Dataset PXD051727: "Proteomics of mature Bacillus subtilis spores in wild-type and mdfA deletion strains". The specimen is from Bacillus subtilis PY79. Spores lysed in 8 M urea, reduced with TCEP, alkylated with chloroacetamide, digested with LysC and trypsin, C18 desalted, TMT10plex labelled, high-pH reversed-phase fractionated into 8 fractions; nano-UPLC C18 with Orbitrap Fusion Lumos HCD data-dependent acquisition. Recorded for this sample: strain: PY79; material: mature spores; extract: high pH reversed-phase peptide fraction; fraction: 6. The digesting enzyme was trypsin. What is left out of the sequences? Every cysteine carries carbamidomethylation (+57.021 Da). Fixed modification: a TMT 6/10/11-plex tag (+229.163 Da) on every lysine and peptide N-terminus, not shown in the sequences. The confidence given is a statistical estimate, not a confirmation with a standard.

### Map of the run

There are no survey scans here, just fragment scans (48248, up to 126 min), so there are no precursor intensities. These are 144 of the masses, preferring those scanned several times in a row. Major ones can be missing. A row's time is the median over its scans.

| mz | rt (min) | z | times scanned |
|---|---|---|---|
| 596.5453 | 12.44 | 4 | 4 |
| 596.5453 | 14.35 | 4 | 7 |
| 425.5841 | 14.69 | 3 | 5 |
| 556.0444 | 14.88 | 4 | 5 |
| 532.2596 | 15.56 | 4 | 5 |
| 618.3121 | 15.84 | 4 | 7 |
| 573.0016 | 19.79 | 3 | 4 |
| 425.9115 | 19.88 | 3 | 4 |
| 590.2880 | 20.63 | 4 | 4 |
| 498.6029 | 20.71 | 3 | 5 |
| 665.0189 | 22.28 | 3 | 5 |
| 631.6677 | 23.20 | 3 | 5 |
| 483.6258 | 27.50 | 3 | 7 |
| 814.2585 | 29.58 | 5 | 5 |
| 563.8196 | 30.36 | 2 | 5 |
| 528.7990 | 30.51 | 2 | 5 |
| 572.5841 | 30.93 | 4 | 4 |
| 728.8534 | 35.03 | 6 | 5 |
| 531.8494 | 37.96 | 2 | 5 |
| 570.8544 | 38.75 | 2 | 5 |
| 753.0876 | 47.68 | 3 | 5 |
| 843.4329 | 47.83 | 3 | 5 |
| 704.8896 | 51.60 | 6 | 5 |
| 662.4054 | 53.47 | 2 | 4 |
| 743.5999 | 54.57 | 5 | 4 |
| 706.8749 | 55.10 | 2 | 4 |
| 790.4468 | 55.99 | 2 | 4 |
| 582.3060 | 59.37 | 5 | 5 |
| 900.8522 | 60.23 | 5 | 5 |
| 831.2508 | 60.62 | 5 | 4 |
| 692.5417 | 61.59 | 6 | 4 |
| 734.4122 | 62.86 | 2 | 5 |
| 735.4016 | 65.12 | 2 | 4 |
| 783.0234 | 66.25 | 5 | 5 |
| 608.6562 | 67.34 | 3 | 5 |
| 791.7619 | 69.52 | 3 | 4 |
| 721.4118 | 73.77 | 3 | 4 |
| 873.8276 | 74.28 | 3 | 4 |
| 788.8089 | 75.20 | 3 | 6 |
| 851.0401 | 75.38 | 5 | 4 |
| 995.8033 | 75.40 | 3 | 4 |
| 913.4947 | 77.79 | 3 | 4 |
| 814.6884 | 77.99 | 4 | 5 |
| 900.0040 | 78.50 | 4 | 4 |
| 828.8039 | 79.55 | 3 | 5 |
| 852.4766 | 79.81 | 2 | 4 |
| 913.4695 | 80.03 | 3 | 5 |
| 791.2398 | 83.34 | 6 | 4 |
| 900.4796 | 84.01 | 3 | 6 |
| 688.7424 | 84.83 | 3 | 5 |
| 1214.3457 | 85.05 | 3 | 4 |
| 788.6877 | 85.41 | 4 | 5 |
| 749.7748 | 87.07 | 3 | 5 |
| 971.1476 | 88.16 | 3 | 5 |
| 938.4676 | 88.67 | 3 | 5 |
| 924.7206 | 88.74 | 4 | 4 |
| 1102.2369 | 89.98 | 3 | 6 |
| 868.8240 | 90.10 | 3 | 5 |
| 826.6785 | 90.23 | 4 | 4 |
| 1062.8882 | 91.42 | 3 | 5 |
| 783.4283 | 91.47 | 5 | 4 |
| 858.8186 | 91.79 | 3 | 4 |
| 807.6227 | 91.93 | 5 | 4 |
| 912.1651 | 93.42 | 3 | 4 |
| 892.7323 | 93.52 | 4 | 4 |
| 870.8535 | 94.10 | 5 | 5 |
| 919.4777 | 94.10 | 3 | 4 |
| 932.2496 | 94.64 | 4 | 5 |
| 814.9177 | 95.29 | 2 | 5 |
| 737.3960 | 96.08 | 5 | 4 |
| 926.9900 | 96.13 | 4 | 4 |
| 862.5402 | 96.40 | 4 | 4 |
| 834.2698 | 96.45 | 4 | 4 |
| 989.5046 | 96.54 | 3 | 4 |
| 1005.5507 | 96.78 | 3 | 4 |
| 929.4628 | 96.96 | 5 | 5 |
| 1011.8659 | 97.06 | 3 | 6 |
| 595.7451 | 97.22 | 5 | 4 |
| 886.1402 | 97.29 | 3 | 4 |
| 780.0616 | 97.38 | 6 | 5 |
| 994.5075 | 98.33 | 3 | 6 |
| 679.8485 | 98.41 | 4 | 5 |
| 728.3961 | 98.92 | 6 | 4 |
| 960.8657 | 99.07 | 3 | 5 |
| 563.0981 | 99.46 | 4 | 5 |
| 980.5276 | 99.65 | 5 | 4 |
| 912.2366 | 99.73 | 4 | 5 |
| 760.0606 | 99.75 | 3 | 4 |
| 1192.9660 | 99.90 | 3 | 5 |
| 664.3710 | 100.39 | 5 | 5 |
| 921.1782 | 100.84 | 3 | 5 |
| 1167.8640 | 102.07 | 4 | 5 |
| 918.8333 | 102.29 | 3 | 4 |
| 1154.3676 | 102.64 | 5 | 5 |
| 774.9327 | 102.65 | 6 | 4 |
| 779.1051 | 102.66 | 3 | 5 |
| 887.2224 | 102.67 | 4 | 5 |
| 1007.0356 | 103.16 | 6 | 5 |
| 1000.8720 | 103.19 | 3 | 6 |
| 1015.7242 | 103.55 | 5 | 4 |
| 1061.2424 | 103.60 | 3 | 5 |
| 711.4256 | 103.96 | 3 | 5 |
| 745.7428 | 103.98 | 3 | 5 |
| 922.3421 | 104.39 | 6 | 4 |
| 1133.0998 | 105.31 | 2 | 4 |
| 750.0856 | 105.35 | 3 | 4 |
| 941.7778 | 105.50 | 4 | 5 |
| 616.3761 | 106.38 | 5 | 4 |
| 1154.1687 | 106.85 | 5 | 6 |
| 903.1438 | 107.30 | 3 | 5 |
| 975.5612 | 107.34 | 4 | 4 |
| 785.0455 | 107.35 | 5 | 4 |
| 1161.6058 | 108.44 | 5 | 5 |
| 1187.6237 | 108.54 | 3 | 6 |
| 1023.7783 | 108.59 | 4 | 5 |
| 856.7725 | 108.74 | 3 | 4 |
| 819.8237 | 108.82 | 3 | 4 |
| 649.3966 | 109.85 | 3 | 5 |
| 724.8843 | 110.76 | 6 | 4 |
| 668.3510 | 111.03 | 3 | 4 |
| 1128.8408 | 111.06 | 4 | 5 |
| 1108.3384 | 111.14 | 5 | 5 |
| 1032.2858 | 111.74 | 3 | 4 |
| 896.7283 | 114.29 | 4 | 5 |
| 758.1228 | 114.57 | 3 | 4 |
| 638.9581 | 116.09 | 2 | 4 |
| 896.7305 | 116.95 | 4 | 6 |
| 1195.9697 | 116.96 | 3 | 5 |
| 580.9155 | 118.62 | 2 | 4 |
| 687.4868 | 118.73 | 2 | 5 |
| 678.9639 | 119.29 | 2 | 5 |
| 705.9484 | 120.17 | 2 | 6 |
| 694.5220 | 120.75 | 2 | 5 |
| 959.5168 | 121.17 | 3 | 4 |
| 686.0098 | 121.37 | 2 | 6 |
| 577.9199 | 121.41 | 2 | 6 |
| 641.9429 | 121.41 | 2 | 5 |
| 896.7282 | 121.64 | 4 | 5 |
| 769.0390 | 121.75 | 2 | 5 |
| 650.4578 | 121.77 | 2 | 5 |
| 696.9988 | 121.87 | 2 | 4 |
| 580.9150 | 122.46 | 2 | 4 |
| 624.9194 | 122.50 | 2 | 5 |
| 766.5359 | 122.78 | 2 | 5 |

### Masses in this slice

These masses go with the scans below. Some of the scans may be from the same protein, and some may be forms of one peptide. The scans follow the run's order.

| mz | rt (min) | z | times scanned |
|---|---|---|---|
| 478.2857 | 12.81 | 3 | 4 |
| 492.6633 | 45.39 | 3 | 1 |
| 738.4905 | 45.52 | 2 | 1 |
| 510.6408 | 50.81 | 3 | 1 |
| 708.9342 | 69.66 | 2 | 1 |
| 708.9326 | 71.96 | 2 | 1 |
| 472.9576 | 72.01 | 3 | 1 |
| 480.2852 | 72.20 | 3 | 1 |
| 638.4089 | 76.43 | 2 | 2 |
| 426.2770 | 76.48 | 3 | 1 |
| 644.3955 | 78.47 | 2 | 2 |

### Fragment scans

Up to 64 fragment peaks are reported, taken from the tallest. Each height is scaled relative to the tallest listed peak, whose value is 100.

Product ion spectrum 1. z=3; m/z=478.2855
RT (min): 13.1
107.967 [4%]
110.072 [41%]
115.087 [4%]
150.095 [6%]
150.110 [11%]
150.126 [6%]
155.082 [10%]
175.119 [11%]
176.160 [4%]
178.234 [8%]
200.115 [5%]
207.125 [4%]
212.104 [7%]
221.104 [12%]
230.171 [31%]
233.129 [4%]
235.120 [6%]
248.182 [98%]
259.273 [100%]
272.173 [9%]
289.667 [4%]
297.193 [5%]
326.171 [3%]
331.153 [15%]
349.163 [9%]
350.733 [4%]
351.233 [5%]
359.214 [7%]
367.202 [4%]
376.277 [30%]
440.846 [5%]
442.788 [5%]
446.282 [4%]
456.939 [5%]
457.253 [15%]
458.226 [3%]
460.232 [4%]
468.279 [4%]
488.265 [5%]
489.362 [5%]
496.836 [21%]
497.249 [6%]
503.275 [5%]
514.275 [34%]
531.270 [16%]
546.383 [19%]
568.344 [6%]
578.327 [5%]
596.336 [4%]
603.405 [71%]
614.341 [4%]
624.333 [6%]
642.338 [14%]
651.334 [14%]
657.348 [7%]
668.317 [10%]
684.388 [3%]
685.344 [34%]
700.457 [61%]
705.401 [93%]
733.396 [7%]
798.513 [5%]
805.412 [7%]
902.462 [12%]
Candidate sequences:
1. HTQHPGGLK (prob. 0.99)
Peak assignments:
107.967 [4%] (unassigned)
110.072 [41%] (H immonium)
115.087 [4%] (unassigned)
150.095 [6%] (unassigned)
150.110 [11%] (unassigned)
150.126 [6%] (unassigned)
155.082 [10%] (unassigned)
175.119 [11%] (unassigned)
176.160 [4%] (unassigned)
178.234 [8%] (unassigned)
200.115 [5%] (unassigned)
207.125 [4%] (unassigned)
212.104 [7%] (int. PGG)
221.104 [12%] (unassigned)
230.171 [31%] (cleaved tag)
233.129 [4%] (unassigned)
235.120 [6%] (unassigned)
248.182 [98%] (unassigned)
259.273 [100%] (unassigned)
272.173 [9%] (unassigned)
289.667 [4%] (b3-H2O^2+)
297.193 [5%] (unassigned)
326.171 [3%] (unassigned)
331.153 [15%] (unassigned)
349.163 [9%] (int. HPGG)
350.733 [4%] (y5^2+)
351.233 [5%] (unassigned)
359.214 [7%] (unassigned)
367.202 [4%] (b4^2+)
376.277 [30%] (y1)
440.846 [5%] (unassigned)
442.788 [5%] (unassigned)
446.282 [4%] (unassigned)
456.939 [5%] (unassigned)
457.253 [15%] (unassigned)
458.226 [3%] (unassigned)
460.232 [4%] (unassigned)
468.279 [4%] (b2)
488.265 [5%] (unassigned)
489.362 [5%] (y2)
496.836 [21%] (unassigned)
497.249 [6%] (unassigned)
503.275 [5%] (unassigned)
514.275 [34%] (unassigned)
531.270 [16%] (unassigned)
546.383 [19%] (y3)
568.344 [6%] (a3)
578.327 [5%] (b3-H2O)
596.336 [4%] (b3)
603.405 [71%] (y4)
614.341 [4%] (unassigned)
624.333 [6%] (unassigned)
642.338 [14%] (unassigned)
651.334 [14%] (unassigned)
657.348 [7%] (unassigned)
668.317 [10%] (unassigned)
684.388 [3%] (unassigned)
685.344 [34%] (unassigned)
700.457 [61%] (y5)
705.401 [93%] (a4)
733.396 [7%] (b4)
798.513 [5%] (unassigned)
805.412 [7%] (unassigned)
902.462 [12%] (unassigned)

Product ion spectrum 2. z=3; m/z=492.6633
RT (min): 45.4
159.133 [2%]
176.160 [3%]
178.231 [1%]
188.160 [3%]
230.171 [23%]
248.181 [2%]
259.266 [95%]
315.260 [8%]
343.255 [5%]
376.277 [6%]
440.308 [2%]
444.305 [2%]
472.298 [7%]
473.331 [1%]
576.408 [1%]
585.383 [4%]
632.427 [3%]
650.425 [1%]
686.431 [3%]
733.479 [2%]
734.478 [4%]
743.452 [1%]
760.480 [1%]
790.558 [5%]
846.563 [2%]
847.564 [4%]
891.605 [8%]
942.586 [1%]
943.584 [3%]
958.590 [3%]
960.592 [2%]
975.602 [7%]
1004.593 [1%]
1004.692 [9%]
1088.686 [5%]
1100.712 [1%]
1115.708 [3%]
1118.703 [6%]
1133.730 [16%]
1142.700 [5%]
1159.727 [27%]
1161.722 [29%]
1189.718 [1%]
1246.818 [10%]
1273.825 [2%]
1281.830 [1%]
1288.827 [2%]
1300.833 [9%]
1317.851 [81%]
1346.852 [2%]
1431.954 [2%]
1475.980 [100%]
Candidate sequences:
1. IELTGKK (prob. 0.90)
Peak assignments:
159.133 [2%] (unassigned)
176.160 [3%] (unassigned)
178.231 [1%] (unassigned)
188.160 [3%] (unassigned)
230.171 [23%] (cleaved tag)
248.181 [2%] (unassigned)
259.266 [95%] (unassigned)
315.260 [8%] (a1)
343.255 [5%] (b1)
376.277 [6%] (y1)
440.308 [2%] (unassigned)
444.305 [2%] (a2)
472.298 [7%] (b2)
473.331 [1%] (unassigned)
576.408 [1%] (unassigned)
585.383 [4%] (b3)
632.427 [3%] (unassigned)
650.425 [1%] (unassigned)
686.431 [3%] (b4)
733.479 [2%] (unassigned)
734.478 [4%] (unassigned)
743.452 [1%] (b5)
760.480 [1%] (unassigned)
790.558 [5%] (y3)
846.563 [2%] (unassigned)
847.564 [4%] (unassigned)
891.605 [8%] (y4)
942.586 [1%] (unassigned)
943.584 [3%] (unassigned)
958.590 [3%] (unassigned)
960.592 [2%] (unassigned)
975.602 [7%] (unassigned)
1004.593 [1%] (unassigned)
1004.692 [9%] (y5)
1088.686 [5%] (unassigned)
1100.712 [1%] (b6)
1115.708 [3%] (unassigned)
1118.703 [6%] (unassigned)
1133.730 [16%] (y6)
1142.700 [5%] (unassigned)
1159.727 [27%] (unassigned)
1161.722 [29%] (unassigned)
1189.718 [1%] (unassigned)
1246.818 [10%] (unassigned)
1273.825 [2%] (unassigned)
1281.830 [1%] (unassigned)
1288.827 [2%] (unassigned)
1300.833 [9%] (unassigned)
1317.851 [81%] (unassigned)
1346.852 [2%] (unassigned)
1431.954 [2%] (unassigned)
1475.980 [100%] (p)

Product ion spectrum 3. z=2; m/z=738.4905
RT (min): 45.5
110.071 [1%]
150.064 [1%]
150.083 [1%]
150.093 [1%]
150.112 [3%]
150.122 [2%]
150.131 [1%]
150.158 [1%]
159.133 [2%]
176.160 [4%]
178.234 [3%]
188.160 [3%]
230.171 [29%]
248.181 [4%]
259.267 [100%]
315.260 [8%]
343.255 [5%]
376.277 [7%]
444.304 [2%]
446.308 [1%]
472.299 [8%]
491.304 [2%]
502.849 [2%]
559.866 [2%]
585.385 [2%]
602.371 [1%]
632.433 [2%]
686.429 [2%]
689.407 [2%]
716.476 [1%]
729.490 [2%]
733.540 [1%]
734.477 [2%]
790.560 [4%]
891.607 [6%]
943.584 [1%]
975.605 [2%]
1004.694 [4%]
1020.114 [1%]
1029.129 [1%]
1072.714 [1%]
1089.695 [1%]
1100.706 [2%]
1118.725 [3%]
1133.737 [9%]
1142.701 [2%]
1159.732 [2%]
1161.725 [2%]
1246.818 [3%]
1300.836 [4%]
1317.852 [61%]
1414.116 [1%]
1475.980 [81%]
The same neutral mass as scan 2, in a different charge state and at about the same time. The peaks in common include that scan's b3, b4, b6, y1, y3, y4, y5 and y6.
Candidate sequences:
1. IELTGKK (prob. 0.99)
Peak assignments:
110.071 [1%] (unassigned)
150.064 [1%] (unassigned)
150.083 [1%] (unassigned)
150.093 [1%] (unassigned)
150.112 [3%] (unassigned)
150.122 [2%] (unassigned)
150.131 [1%] (unassigned)
150.158 [1%] (unassigned)
159.133 [2%] (unassigned)
176.160 [4%] (unassigned)
178.234 [3%] (unassigned)
188.160 [3%] (unassigned)
230.171 [29%] (cleaved tag)
248.181 [4%] (unassigned)
259.267 [100%] (unassigned)
315.260 [8%] (a1)
343.255 [5%] (b1)
376.277 [7%] (y1)
444.304 [2%] (a2)
446.308 [1%] (y4^2+)
472.299 [8%] (b2)
491.304 [2%] (unassigned)
502.849 [2%] (y5^2+)
559.866 [2%] (unassigned)
585.385 [2%] (b3)
602.371 [1%] (unassigned)
632.433 [2%] (unassigned)
686.429 [2%] (b4)
689.407 [2%] (unassigned)
716.476 [1%] (unassigned)
729.490 [2%] (p-H2O^2+)
733.540 [1%] (y2)
734.477 [2%] (unassigned)
790.560 [4%] (y3)
891.607 [6%] (y4)
943.584 [1%] (unassigned)
975.605 [2%] (unassigned)
1004.694 [4%] (y5)
1020.114 [1%] (unassigned)
1029.129 [1%] (unassigned)
1072.714 [1%] (a6)
1089.695 [1%] (unassigned)
1100.706 [2%] (b6)
1118.725 [3%] (unassigned)
1133.737 [9%] (y6)
1142.701 [2%] (unassigned)
1159.732 [2%] (unassigned)
1161.725 [2%] (unassigned)
1246.818 [3%] (unassigned)
1300.836 [4%] (unassigned)
1317.852 [61%] (unassigned)
1414.116 [1%] (unassigned)
1475.980 [81%] (p)

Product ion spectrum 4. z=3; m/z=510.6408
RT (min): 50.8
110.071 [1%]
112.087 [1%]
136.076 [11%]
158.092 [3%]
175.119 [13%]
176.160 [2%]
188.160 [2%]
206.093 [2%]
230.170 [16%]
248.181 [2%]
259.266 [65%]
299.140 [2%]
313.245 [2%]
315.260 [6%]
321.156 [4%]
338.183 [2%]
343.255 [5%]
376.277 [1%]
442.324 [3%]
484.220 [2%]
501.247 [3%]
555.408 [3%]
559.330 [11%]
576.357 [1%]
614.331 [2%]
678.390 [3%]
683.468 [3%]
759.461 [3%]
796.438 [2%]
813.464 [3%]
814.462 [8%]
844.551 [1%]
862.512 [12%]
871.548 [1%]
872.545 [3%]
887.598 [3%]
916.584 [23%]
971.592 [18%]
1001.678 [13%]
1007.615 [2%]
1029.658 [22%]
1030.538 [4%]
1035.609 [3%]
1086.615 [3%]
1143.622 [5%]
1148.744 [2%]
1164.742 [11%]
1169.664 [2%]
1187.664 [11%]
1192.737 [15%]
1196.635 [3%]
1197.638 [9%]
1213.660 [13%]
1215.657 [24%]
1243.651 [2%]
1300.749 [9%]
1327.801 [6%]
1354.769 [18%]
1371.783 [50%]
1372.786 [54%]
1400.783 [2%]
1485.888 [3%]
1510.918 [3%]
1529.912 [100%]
Candidate sequences:
1. LTDKIYYR (prob. 0.99)
Peak assignments:
110.071 [1%] (unassigned)
112.087 [1%] (R-NH3 immonium)
136.076 [11%] (Y immonium)
158.092 [3%] (y1-NH3)
175.119 [13%] (y1)
176.160 [2%] (unassigned)
188.160 [2%] (unassigned)
206.093 [2%] (unassigned)
230.170 [16%] (cleaved tag)
248.181 [2%] (unassigned)
259.266 [65%] (unassigned)
299.140 [2%] (unassigned)
313.245 [2%] (unassigned)
315.260 [6%] (a1)
321.156 [4%] (y2-NH3)
338.183 [2%] (y2)
343.255 [5%] (b1)
376.277 [1%] (unassigned)
442.324 [3%] (unassigned)
484.220 [2%] (y3-NH3)
501.247 [3%] (y3)
555.408 [3%] (unassigned)
559.330 [11%] (b3)
576.357 [1%] (unassigned)
614.331 [2%] (y4)
678.390 [3%] (unassigned)
683.468 [3%] (unassigned)
759.461 [3%] (unassigned)
796.438 [2%] (unassigned)
813.464 [3%] (unassigned)
814.462 [8%] (unassigned)
844.551 [1%] (unassigned)
862.512 [12%] (unassigned)
871.548 [1%] (unassigned)
872.545 [3%] (unassigned)
887.598 [3%] (unassigned)
916.584 [23%] (b4)
971.592 [18%] (y5)
1001.678 [13%] (unassigned)
1007.615 [2%] (unassigned)
1029.658 [22%] (unassigned)
1030.538 [4%] (unassigned)
1035.609 [3%] (unassigned)
1086.615 [3%] (y6)
1143.622 [5%] (unassigned)
1148.744 [2%] (unassigned)
1164.742 [11%] (a6)
1169.664 [2%] (y7-H2O)
1187.664 [11%] (y7)
1192.737 [15%] (b6)
1196.635 [3%] (unassigned)
1197.638 [9%] (unassigned)
1213.660 [13%] (unassigned)
1215.657 [24%] (unassigned)
1243.651 [2%] (unassigned)
1300.749 [9%] (unassigned)
1327.801 [6%] (unassigned)
1354.769 [18%] (unassigned)
1371.783 [50%] (unassigned)
1372.786 [54%] (unassigned)
1400.783 [2%] (unassigned)
1485.888 [3%] (unassigned)
1510.918 [3%] (unassigned)
1529.912 [100%] (p)

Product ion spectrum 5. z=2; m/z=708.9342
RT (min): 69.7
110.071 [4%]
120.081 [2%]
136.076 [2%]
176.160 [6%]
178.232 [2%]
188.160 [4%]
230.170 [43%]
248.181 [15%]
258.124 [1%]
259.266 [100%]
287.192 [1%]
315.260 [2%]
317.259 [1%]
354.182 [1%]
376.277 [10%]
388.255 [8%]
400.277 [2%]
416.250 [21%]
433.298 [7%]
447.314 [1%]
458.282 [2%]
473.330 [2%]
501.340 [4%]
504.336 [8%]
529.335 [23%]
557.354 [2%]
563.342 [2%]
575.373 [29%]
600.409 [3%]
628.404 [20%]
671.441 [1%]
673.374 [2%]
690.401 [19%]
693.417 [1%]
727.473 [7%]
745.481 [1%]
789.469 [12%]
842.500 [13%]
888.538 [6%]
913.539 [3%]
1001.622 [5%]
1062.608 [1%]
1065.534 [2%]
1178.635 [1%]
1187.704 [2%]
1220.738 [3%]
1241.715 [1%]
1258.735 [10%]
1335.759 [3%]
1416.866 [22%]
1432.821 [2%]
Candidate sequences:
1. WLVVDAAGK (prob. 0.99)
Peak assignments:
110.071 [4%] (unassigned)
120.081 [2%] (unassigned)
136.076 [2%] (unassigned)
176.160 [6%] (unassigned)
178.232 [2%] (unassigned)
188.160 [4%] (unassigned)
230.170 [43%] (cleaved tag)
248.181 [15%] (unassigned)
258.124 [1%] (unassigned)
259.266 [100%] (unassigned)
287.192 [1%] (unassigned)
315.260 [2%] (unassigned)
317.259 [1%] (unassigned)
354.182 [1%] (unassigned)
376.277 [10%] (y1)
388.255 [8%] (a1)
400.277 [2%] (unassigned)
416.250 [21%] (b1)
433.298 [7%] (y2)
447.314 [1%] (unassigned)
458.282 [2%] (unassigned)
473.330 [2%] (unassigned)
501.340 [4%] (a2)
504.336 [8%] (y3)
529.335 [23%] (b2)
557.354 [2%] (unassigned)
563.342 [2%] (unassigned)
575.373 [29%] (y4)
600.409 [3%] (a3)
628.404 [20%] (b3)
671.441 [1%] (unassigned)
673.374 [2%] (y5-NH3)
690.401 [19%] (y5)
693.417 [1%] (unassigned)
727.473 [7%] (b4)
745.481 [1%] (unassigned)
789.469 [12%] (y6)
842.500 [13%] (b5)
888.538 [6%] (y7)
913.539 [3%] (b6)
1001.622 [5%] (y8)
1062.608 [1%] (unassigned)
1065.534 [2%] (unassigned)
1178.635 [1%] (unassigned)
1187.704 [2%] (unassigned)
1220.738 [3%] (unassigned)
1241.715 [1%] (unassigned)
1258.735 [10%] (unassigned)
1335.759 [3%] (unassigned)
1416.866 [22%] (p)
1432.821 [2%] (unassigned)

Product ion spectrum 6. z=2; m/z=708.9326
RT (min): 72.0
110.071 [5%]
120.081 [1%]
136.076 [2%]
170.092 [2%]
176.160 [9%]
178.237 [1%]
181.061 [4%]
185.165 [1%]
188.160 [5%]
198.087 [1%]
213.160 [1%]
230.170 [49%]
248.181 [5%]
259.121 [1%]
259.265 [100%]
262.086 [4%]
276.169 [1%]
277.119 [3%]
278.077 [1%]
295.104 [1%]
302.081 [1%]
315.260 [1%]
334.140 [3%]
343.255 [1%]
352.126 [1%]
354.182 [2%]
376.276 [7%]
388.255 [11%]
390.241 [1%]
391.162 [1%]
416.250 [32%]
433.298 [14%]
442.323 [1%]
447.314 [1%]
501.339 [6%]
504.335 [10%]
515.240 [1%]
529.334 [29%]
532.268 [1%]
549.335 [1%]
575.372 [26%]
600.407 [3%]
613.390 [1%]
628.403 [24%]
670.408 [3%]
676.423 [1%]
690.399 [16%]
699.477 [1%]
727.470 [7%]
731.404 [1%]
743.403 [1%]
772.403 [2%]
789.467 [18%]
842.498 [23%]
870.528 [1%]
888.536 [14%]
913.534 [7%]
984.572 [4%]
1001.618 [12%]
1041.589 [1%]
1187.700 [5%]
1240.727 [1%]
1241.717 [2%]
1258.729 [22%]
Same precursor as scan 5, but 2 min later. Recurring here: that scan's y1, y2, y3, y4, y5, y6, y7 and y8.
Candidate sequences:
1. WLVVDAAGK (prob. 0.99)
Peak assignments:
110.071 [5%] (unassigned)
120.081 [1%] (unassigned)
136.076 [2%] (unassigned)
170.092 [2%] (unassigned)
176.160 [9%] (unassigned)
178.237 [1%] (unassigned)
181.061 [4%] (unassigned)
185.165 [1%] (int. LV-CO)
188.160 [5%] (unassigned)
198.087 [1%] (unassigned)
213.160 [1%] (int. LV)
230.170 [49%] (cleaved tag)
248.181 [5%] (unassigned)
259.121 [1%] (unassigned)
259.265 [100%] (unassigned)
262.086 [4%] (unassigned)
276.169 [1%] (unassigned)
277.119 [3%] (unassigned)
278.077 [1%] (unassigned)
295.104 [1%] (unassigned)
302.081 [1%] (unassigned)
315.260 [1%] (unassigned)
334.140 [3%] (unassigned)
343.255 [1%] (unassigned)
352.126 [1%] (unassigned)
354.182 [2%] (unassigned)
376.276 [7%] (y1)
388.255 [11%] (a1)
390.241 [1%] (unassigned)
391.162 [1%] (unassigned)
416.250 [32%] (b1)
433.298 [14%] (y2)
442.323 [1%] (unassigned)
447.314 [1%] (unassigned)
501.339 [6%] (a2)
504.335 [10%] (y3)
515.240 [1%] (unassigned)
529.334 [29%] (b2)
532.268 [1%] (unassigned)
549.335 [1%] (unassigned)
575.372 [26%] (y4)
600.407 [3%] (a3)
613.390 [1%] (unassigned)
628.403 [24%] (b3)
670.408 [3%] (unassigned)
676.423 [1%] (unassigned)
690.399 [16%] (y5)
699.477 [1%] (a4)
727.470 [7%] (b4)
731.404 [1%] (unassigned)
743.403 [1%] (unassigned)
772.403 [2%] (unassigned)
789.467 [18%] (y6)
842.498 [23%] (b5)
870.528 [1%] (y7-H2O)
888.536 [14%] (y7)
913.534 [7%] (b6)
984.572 [4%] (b7)
1001.618 [12%] (y8)
1041.589 [1%] (b8)
1187.700 [5%] (unassigned)
1240.727 [1%] (unassigned)
1241.717 [2%] (unassigned)
1258.729 [22%] (unassigned)

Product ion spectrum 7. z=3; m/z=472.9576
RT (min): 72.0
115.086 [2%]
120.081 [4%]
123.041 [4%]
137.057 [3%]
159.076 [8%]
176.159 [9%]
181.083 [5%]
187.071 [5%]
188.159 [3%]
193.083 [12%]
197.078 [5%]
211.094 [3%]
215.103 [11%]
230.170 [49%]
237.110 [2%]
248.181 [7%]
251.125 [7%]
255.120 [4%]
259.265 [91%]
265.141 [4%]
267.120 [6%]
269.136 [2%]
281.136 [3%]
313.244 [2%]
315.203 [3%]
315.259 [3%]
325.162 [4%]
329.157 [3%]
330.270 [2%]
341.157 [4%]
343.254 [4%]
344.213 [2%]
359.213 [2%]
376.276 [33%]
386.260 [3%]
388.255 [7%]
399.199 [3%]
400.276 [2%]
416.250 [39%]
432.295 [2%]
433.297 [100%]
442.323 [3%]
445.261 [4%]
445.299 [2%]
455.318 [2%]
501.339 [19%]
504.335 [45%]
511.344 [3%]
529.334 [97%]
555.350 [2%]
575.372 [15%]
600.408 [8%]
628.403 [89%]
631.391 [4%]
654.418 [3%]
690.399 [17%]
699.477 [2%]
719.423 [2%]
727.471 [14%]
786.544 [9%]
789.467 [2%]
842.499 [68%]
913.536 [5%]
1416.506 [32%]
The same neutral mass as scan 6, in a different charge state and at about the same time. Shared peaks include that scan's b5, b6, y1, y2, y3, y4, y5 and y6.
Candidate sequences:
1. WLVVDAAGK (prob. 0.99)
Peak assignments:
115.086 [2%] (unassigned)
120.081 [4%] (unassigned)
123.041 [4%] (unassigned)
137.057 [3%] (unassigned)
159.076 [8%] (int. DA-CO)
176.159 [9%] (unassigned)
181.083 [5%] (unassigned)
187.071 [5%] (int. DA)
188.159 [3%] (unassigned)
193.083 [12%] (unassigned)
197.078 [5%] (unassigned)
211.094 [3%] (unassigned)
215.103 [11%] (int. VD)
230.170 [49%] (cleaved tag)
237.110 [2%] (unassigned)
248.181 [7%] (unassigned)
251.125 [7%] (unassigned)
255.120 [4%] (unassigned)
259.265 [91%] (unassigned)
265.141 [4%] (unassigned)
267.120 [6%] (unassigned)
269.136 [2%] (unassigned)
281.136 [3%] (unassigned)
313.244 [2%] (unassigned)
315.203 [3%] (unassigned)
315.259 [3%] (unassigned)
325.162 [4%] (unassigned)
329.157 [3%] (unassigned)
330.270 [2%] (unassigned)
341.157 [4%] (unassigned)
343.254 [4%] (unassigned)
344.213 [2%] (unassigned)
359.213 [2%] (unassigned)
376.276 [33%] (y1)
386.260 [3%] (unassigned)
388.255 [7%] (a1)
399.199 [3%] (unassigned)
400.276 [2%] (unassigned)
416.250 [39%] (b1)
432.295 [2%] (unassigned)
433.297 [100%] (y2)
442.323 [3%] (unassigned)
445.261 [4%] (unassigned)
445.299 [2%] (unassigned)
455.318 [2%] (unassigned)
501.339 [19%] (a2)
504.335 [45%] (y3)
511.344 [3%] (unassigned)
529.334 [97%] (b2)
555.350 [2%] (unassigned)
575.372 [15%] (y4)
600.408 [8%] (a3)
628.403 [89%] (b3)
631.391 [4%] (unassigned)
654.418 [3%] (unassigned)
690.399 [17%] (y5)
699.477 [2%] (a4)
719.423 [2%] (unassigned)
727.471 [14%] (b4)
786.544 [9%] (unassigned)
789.467 [2%] (y6)
842.499 [68%] (b5)
913.536 [5%] (b6)
1416.506 [32%] (unassigned)

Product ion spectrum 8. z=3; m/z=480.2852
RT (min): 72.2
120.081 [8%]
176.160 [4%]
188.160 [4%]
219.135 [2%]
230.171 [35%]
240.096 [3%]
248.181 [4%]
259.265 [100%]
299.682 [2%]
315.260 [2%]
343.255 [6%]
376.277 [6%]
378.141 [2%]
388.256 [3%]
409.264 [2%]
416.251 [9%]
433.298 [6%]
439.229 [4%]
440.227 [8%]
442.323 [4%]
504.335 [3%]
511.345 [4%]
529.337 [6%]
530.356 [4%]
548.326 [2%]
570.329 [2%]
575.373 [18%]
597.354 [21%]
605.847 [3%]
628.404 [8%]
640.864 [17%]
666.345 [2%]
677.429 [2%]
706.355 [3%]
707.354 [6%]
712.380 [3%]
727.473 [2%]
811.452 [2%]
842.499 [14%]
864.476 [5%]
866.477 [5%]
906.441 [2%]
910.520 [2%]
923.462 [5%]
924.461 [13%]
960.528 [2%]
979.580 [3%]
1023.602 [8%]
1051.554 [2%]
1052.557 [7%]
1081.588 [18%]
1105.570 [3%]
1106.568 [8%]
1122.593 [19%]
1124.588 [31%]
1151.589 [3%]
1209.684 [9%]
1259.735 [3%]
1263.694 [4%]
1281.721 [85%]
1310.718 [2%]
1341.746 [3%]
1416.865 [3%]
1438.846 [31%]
Candidate sequences:
1. WLVVDAAGK with a sodium ion in place of a proton (+21.982 Da); the site is not settled (prob. 0.40)
Peak assignments:
120.081 [8%] (unassigned)
176.160 [4%] (unassigned)
188.160 [4%] (unassigned)
219.135 [2%] (unassigned)
230.171 [35%] (cleaved tag)
240.096 [3%] (unassigned)
248.181 [4%] (unassigned)
259.265 [100%] (unassigned)
299.682 [2%] (unassigned)
315.260 [2%] (unassigned)
343.255 [6%] (unassigned)
376.277 [6%] (y1)
378.141 [2%] (unassigned)
388.256 [3%] (a1)
409.264 [2%] (unassigned)
416.251 [9%] (b1)
433.298 [6%] (y2)
439.229 [4%] (unassigned)
440.227 [8%] (unassigned)
442.323 [4%] (unassigned)
504.335 [3%] (y3)
511.345 [4%] (unassigned)
529.337 [6%] (b2)
530.356 [4%] (unassigned)
548.326 [2%] (unassigned)
570.329 [2%] (unassigned)
575.373 [18%] (y4)
597.354 [21%] (unassigned)
605.847 [3%] (unassigned)
628.404 [8%] (b3)
640.864 [17%] (unassigned)
666.345 [2%] (unassigned)
677.429 [2%] (unassigned)
706.355 [3%] (unassigned)
707.354 [6%] (unassigned)
712.380 [3%] (y5)
727.473 [2%] (b4)
811.452 [2%] (y6)
842.499 [14%] (unassigned)
864.476 [5%] (b5)
866.477 [5%] (unassigned)
906.441 [2%] (unassigned)
910.520 [2%] (y7)
923.462 [5%] (unassigned)
924.461 [13%] (unassigned)
960.528 [2%] (unassigned)
979.580 [3%] (unassigned)
1023.602 [8%] (y8)
1051.554 [2%] (unassigned)
1052.557 [7%] (unassigned)
1081.588 [18%] (unassigned)
1105.570 [3%] (unassigned)
1106.568 [8%] (unassigned)
1122.593 [19%] (unassigned)
1124.588 [31%] (unassigned)
1151.589 [3%] (unassigned)
1209.684 [9%] (unassigned)
1259.735 [3%] (unassigned)
1263.694 [4%] (unassigned)
1281.721 [85%] (unassigned)
1310.718 [2%] (unassigned)
1341.746 [3%] (unassigned)
1416.865 [3%] (unassigned)
1438.846 [31%] (p)

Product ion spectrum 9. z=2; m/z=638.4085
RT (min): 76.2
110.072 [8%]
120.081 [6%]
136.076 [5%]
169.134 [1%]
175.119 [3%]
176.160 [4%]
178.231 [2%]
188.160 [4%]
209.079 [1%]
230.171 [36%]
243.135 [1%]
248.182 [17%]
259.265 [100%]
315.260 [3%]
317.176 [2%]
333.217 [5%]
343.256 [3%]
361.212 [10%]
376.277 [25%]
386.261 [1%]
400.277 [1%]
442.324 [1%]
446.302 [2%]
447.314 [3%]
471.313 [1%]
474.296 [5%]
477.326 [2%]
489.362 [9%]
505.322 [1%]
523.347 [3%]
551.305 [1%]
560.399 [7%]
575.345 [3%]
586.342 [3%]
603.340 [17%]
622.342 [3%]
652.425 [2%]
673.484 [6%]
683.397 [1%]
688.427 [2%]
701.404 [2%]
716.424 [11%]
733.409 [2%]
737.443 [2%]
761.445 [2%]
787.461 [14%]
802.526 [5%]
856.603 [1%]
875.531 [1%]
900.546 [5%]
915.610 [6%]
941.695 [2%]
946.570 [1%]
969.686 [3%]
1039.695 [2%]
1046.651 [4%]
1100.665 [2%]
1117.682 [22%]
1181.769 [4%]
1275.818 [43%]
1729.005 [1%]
Candidate sequences:
1. MLELAIK (prob. 0.99)
Peak assignments:
110.072 [8%] (unassigned)
120.081 [6%] (unassigned)
136.076 [5%] (unassigned)
169.134 [1%] (unassigned)
175.119 [3%] (unassigned)
176.160 [4%] (unassigned)
178.231 [2%] (unassigned)
188.160 [4%] (unassigned)
209.079 [1%] (unassigned)
230.171 [36%] (cleaved tag)
243.135 [1%] (unassigned)
248.182 [17%] (unassigned)
259.265 [100%] (unassigned)
315.260 [3%] (unassigned)
317.176 [2%] (unassigned)
333.217 [5%] (a1)
343.256 [3%] (unassigned)
361.212 [10%] (b1)
376.277 [25%] (y1)
386.261 [1%] (unassigned)
400.277 [1%] (unassigned)
442.324 [1%] (unassigned)
446.302 [2%] (a2)
447.314 [3%] (unassigned)
471.313 [1%] (unassigned)
474.296 [5%] (b2)
477.326 [2%] (unassigned)
489.362 [9%] (y2)
505.322 [1%] (unassigned)
523.347 [3%] (unassigned)
551.305 [1%] (unassigned)
560.399 [7%] (y3)
575.345 [3%] (a3)
586.342 [3%] (unassigned)
603.340 [17%] (b3)
622.342 [3%] (unassigned)
652.425 [2%] (unassigned)
673.484 [6%] (y4)
683.397 [1%] (unassigned)
688.427 [2%] (a4)
701.404 [2%] (unassigned)
716.424 [11%] (b4)
733.409 [2%] (unassigned)
737.443 [2%] (unassigned)
761.445 [2%] (unassigned)
787.461 [14%] (b5)
802.526 [5%] (y5)
856.603 [1%] (unassigned)
875.531 [1%] (unassigned)
900.546 [5%] (b6)
915.610 [6%] (y6)
941.695 [2%] (unassigned)
946.570 [1%] (unassigned)
969.686 [3%] (unassigned)
1039.695 [2%] (unassigned)
1046.651 [4%] (unassigned)
1100.665 [2%] (unassigned)
1117.682 [22%] (unassigned)
1181.769 [4%] (unassigned)
1275.818 [43%] (p)
1729.005 [1%] (unassigned)

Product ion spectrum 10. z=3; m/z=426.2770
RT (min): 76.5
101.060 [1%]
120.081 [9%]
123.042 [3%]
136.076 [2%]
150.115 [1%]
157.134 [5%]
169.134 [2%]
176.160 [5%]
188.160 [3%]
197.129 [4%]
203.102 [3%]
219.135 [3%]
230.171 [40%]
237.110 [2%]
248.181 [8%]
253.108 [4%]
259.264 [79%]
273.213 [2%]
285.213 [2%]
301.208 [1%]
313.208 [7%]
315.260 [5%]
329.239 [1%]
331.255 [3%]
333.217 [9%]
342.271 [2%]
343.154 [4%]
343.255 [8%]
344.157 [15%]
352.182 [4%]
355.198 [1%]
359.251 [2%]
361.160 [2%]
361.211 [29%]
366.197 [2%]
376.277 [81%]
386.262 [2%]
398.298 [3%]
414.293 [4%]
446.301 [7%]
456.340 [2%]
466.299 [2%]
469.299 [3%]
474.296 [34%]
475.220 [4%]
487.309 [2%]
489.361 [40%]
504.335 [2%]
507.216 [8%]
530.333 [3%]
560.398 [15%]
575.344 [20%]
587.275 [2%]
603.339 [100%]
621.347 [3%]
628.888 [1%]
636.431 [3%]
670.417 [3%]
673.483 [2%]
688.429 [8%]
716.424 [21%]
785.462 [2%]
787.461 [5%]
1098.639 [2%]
Candidate sequences:
1. MLELAIK as its M+1 isotope (prob. 0.99)
Peak assignments:
101.060 [1%] (unassigned)
120.081 [9%] (unassigned)
123.042 [3%] (unassigned)
136.076 [2%] (unassigned)
150.115 [1%] (unassigned)
157.134 [5%] (unassigned)
169.134 [2%] (unassigned)
176.160 [5%] (unassigned)
188.160 [3%] (unassigned)
197.129 [4%] (unassigned)
203.102 [3%] (unassigned)
219.135 [3%] (unassigned)
230.171 [40%] (cleaved tag)
237.110 [2%] (unassigned)
248.181 [8%] (unassigned)
253.108 [4%] (unassigned)
259.264 [79%] (unassigned)
273.213 [2%] (unassigned)
285.213 [2%] (unassigned)
301.208 [1%] (unassigned)
313.208 [7%] (unassigned)
315.260 [5%] (unassigned)
329.239 [1%] (unassigned)
331.255 [3%] (unassigned)
333.217 [9%] (a1)
342.271 [2%] (unassigned)
343.154 [4%] (unassigned)
343.255 [8%] (unassigned)
344.157 [15%] (unassigned)
352.182 [4%] (unassigned)
355.198 [1%] (unassigned)
359.251 [2%] (y1-NH3)
361.160 [2%] (unassigned)
361.211 [29%] (b1)
366.197 [2%] (unassigned)
376.277 [81%] (y1)
386.262 [2%] (unassigned)
398.298 [3%] (unassigned)
414.293 [4%] (unassigned)
446.301 [7%] (a2)
456.340 [2%] (unassigned)
466.299 [2%] (unassigned)
469.299 [3%] (unassigned)
474.296 [34%] (b2)
475.220 [4%] (unassigned)
487.309 [2%] (unassigned)
489.361 [40%] (y2)
504.335 [2%] (unassigned)
507.216 [8%] (unassigned)
530.333 [3%] (unassigned)
560.398 [15%] (y3)
575.344 [20%] (a3)
587.275 [2%] (unassigned)
603.339 [100%] (b3)
621.347 [3%] (unassigned)
628.888 [1%] (unassigned)
636.431 [3%] (unassigned)
670.417 [3%] (unassigned)
673.483 [2%] (y4)
688.429 [8%] (a4)
716.424 [21%] (b4)
785.462 [2%] (unassigned)
787.461 [5%] (b5)
1098.639 [2%] (unassigned)

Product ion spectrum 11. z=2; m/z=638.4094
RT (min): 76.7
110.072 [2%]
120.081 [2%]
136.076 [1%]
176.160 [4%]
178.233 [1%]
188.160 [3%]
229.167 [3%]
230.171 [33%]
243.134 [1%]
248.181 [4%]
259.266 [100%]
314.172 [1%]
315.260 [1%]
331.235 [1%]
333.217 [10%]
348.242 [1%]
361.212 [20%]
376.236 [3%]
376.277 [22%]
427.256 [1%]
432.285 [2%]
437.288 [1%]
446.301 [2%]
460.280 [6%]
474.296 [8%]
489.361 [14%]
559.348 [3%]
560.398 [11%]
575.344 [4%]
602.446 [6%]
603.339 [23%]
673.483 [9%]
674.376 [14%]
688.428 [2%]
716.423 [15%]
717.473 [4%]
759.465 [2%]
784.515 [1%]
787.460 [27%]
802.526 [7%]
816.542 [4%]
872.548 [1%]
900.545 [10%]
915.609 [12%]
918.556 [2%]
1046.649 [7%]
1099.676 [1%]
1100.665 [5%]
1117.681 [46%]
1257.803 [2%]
The same precursor as scan 9. The peaks in common include scan 9's b5, b6, y1, y2, y3, y4, y5 and y6.
Candidate sequences:
1. MLELAIK (prob. 0.95)
Peak assignments:
110.072 [2%] (unassigned)
120.081 [2%] (unassigned)
136.076 [1%] (unassigned)
176.160 [4%] (unassigned)
178.233 [1%] (unassigned)
188.160 [3%] (unassigned)
229.167 [3%] (unassigned)
230.171 [33%] (cleaved tag)
243.134 [1%] (int. LE)
248.181 [4%] (unassigned)
259.266 [100%] (unassigned)
314.172 [1%] (int. ELA)
315.260 [1%] (unassigned)
331.235 [1%] (unassigned)
333.217 [10%] (a1)
348.242 [1%] (unassigned)
361.212 [20%] (b1)
376.236 [3%] (unassigned)
376.277 [22%] (y1)
427.256 [1%] (int. LELA)
432.285 [2%] (unassigned)
437.288 [1%] (unassigned)
446.301 [2%] (a2)
460.280 [6%] (unassigned)
474.296 [8%] (b2)
489.361 [14%] (y2)
559.348 [3%] (unassigned)
560.398 [11%] (y3)
575.344 [4%] (a3)
602.446 [6%] (unassigned)
603.339 [23%] (b3)
673.483 [9%] (y4)
674.376 [14%] (unassigned)
688.428 [2%] (a4)
716.423 [15%] (b4)
717.473 [4%] (unassigned)
759.465 [2%] (a5)
784.515 [1%] (y5-H2O)
787.460 [27%] (b5)
802.526 [7%] (y5)
816.542 [4%] (unassigned)
872.548 [1%] (a6)
900.545 [10%] (b6)
915.609 [12%] (y6)
918.556 [2%] (unassigned)
1046.649 [7%] (unassigned)
1099.676 [1%] (unassigned)
1100.665 [5%] (unassigned)
1117.681 [46%] (unassigned)
1257.803 [2%] (unassigned)

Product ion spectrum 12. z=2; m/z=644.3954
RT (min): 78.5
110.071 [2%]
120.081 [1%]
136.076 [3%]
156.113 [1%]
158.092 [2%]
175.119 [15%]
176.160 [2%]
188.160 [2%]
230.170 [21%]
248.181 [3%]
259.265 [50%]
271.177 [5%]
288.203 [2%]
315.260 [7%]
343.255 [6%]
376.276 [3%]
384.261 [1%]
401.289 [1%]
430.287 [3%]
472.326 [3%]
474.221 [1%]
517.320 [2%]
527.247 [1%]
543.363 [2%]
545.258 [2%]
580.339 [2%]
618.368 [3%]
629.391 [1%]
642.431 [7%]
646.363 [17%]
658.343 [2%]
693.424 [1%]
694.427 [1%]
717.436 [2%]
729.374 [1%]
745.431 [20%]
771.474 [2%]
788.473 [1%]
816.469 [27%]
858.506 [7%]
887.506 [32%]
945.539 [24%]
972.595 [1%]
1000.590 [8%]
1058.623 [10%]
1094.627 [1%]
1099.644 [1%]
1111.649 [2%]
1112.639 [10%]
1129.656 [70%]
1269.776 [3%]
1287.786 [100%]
Candidate sequences:
1. LSSEVAAILR (prob. 0.99)
Peak assignments:
110.071 [2%] (unassigned)
120.081 [1%] (unassigned)
136.076 [3%] (unassigned)
156.113 [1%] (unassigned)
158.092 [2%] (y1-NH3)
175.119 [15%] (y1)
176.160 [2%] (unassigned)
188.160 [2%] (unassigned)
230.170 [21%] (cleaved tag)
248.181 [3%] (unassigned)
259.265 [50%] (unassigned)
271.177 [5%] (y2-NH3)
288.203 [2%] (y2)
315.260 [7%] (a1)
343.255 [6%] (b1)
376.276 [3%] (unassigned)
384.261 [1%] (y3-NH3)
401.289 [1%] (y3)
430.287 [3%] (b2)
472.326 [3%] (y4)
474.221 [1%] (unassigned)
517.320 [2%] (b3)
527.247 [1%] (unassigned)
543.363 [2%] (y5)
545.258 [2%] (unassigned)
580.339 [2%] (unassigned)
618.368 [3%] (a4)
629.391 [1%] (unassigned)
642.431 [7%] (y6)
646.363 [17%] (b4)
658.343 [2%] (unassigned)
693.424 [1%] (unassigned)
694.427 [1%] (unassigned)
717.436 [2%] (a5)
729.374 [1%] (unassigned)
745.431 [20%] (b5)
771.474 [2%] (y7)
788.473 [1%] (a6)
816.469 [27%] (b6)
858.506 [7%] (y8)
887.506 [32%] (b7)
945.539 [24%] (y9)
972.595 [1%] (a8)
1000.590 [8%] (b8)
1058.623 [10%] (unassigned)
1094.627 [1%] (unassigned)
1099.644 [1%] (unassigned)
1111.649 [2%] (unassigned)
1112.639 [10%] (unassigned)
1129.656 [70%] (unassigned)
1269.776 [3%] (unassigned)
1287.786 [100%] (p)

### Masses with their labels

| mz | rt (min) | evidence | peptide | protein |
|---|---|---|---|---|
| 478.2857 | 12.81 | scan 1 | HTQHPGGLK | rplM |
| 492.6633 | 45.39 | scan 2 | IELTGKK | rplM |
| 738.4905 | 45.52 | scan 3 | IELTGKK | rplM |
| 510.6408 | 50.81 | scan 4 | LTDKIYYR | rplM |
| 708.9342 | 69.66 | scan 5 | WLVVDAAGK | rplM |
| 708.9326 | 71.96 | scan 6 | WLVVDAAGK | rplM |
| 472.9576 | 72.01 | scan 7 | WLVVDAAGK | rplM |
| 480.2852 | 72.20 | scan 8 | WLVVDAAGK with a sodium ion in place of a proton (+21.982 Da) (unlocalised) (only a guess) | rplM, if the peptide is right |
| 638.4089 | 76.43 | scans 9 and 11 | MLELAIK | rplM |
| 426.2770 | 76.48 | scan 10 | MLELAIK as its M+1 isotope | rplM |
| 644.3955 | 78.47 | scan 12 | LSSEVAAILR | rplM |

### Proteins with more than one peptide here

- Scans 1, 2, 3, 4, 5, 6, 7, 9, 10, 11 and 12: 6 peptides of Large ribosomal subunit protein uL13 (rplM, P70974). These scans cover residues 16-24, 29-38, 63-86 and 101-107 of its 145 residues. Scan 8 may belong here too.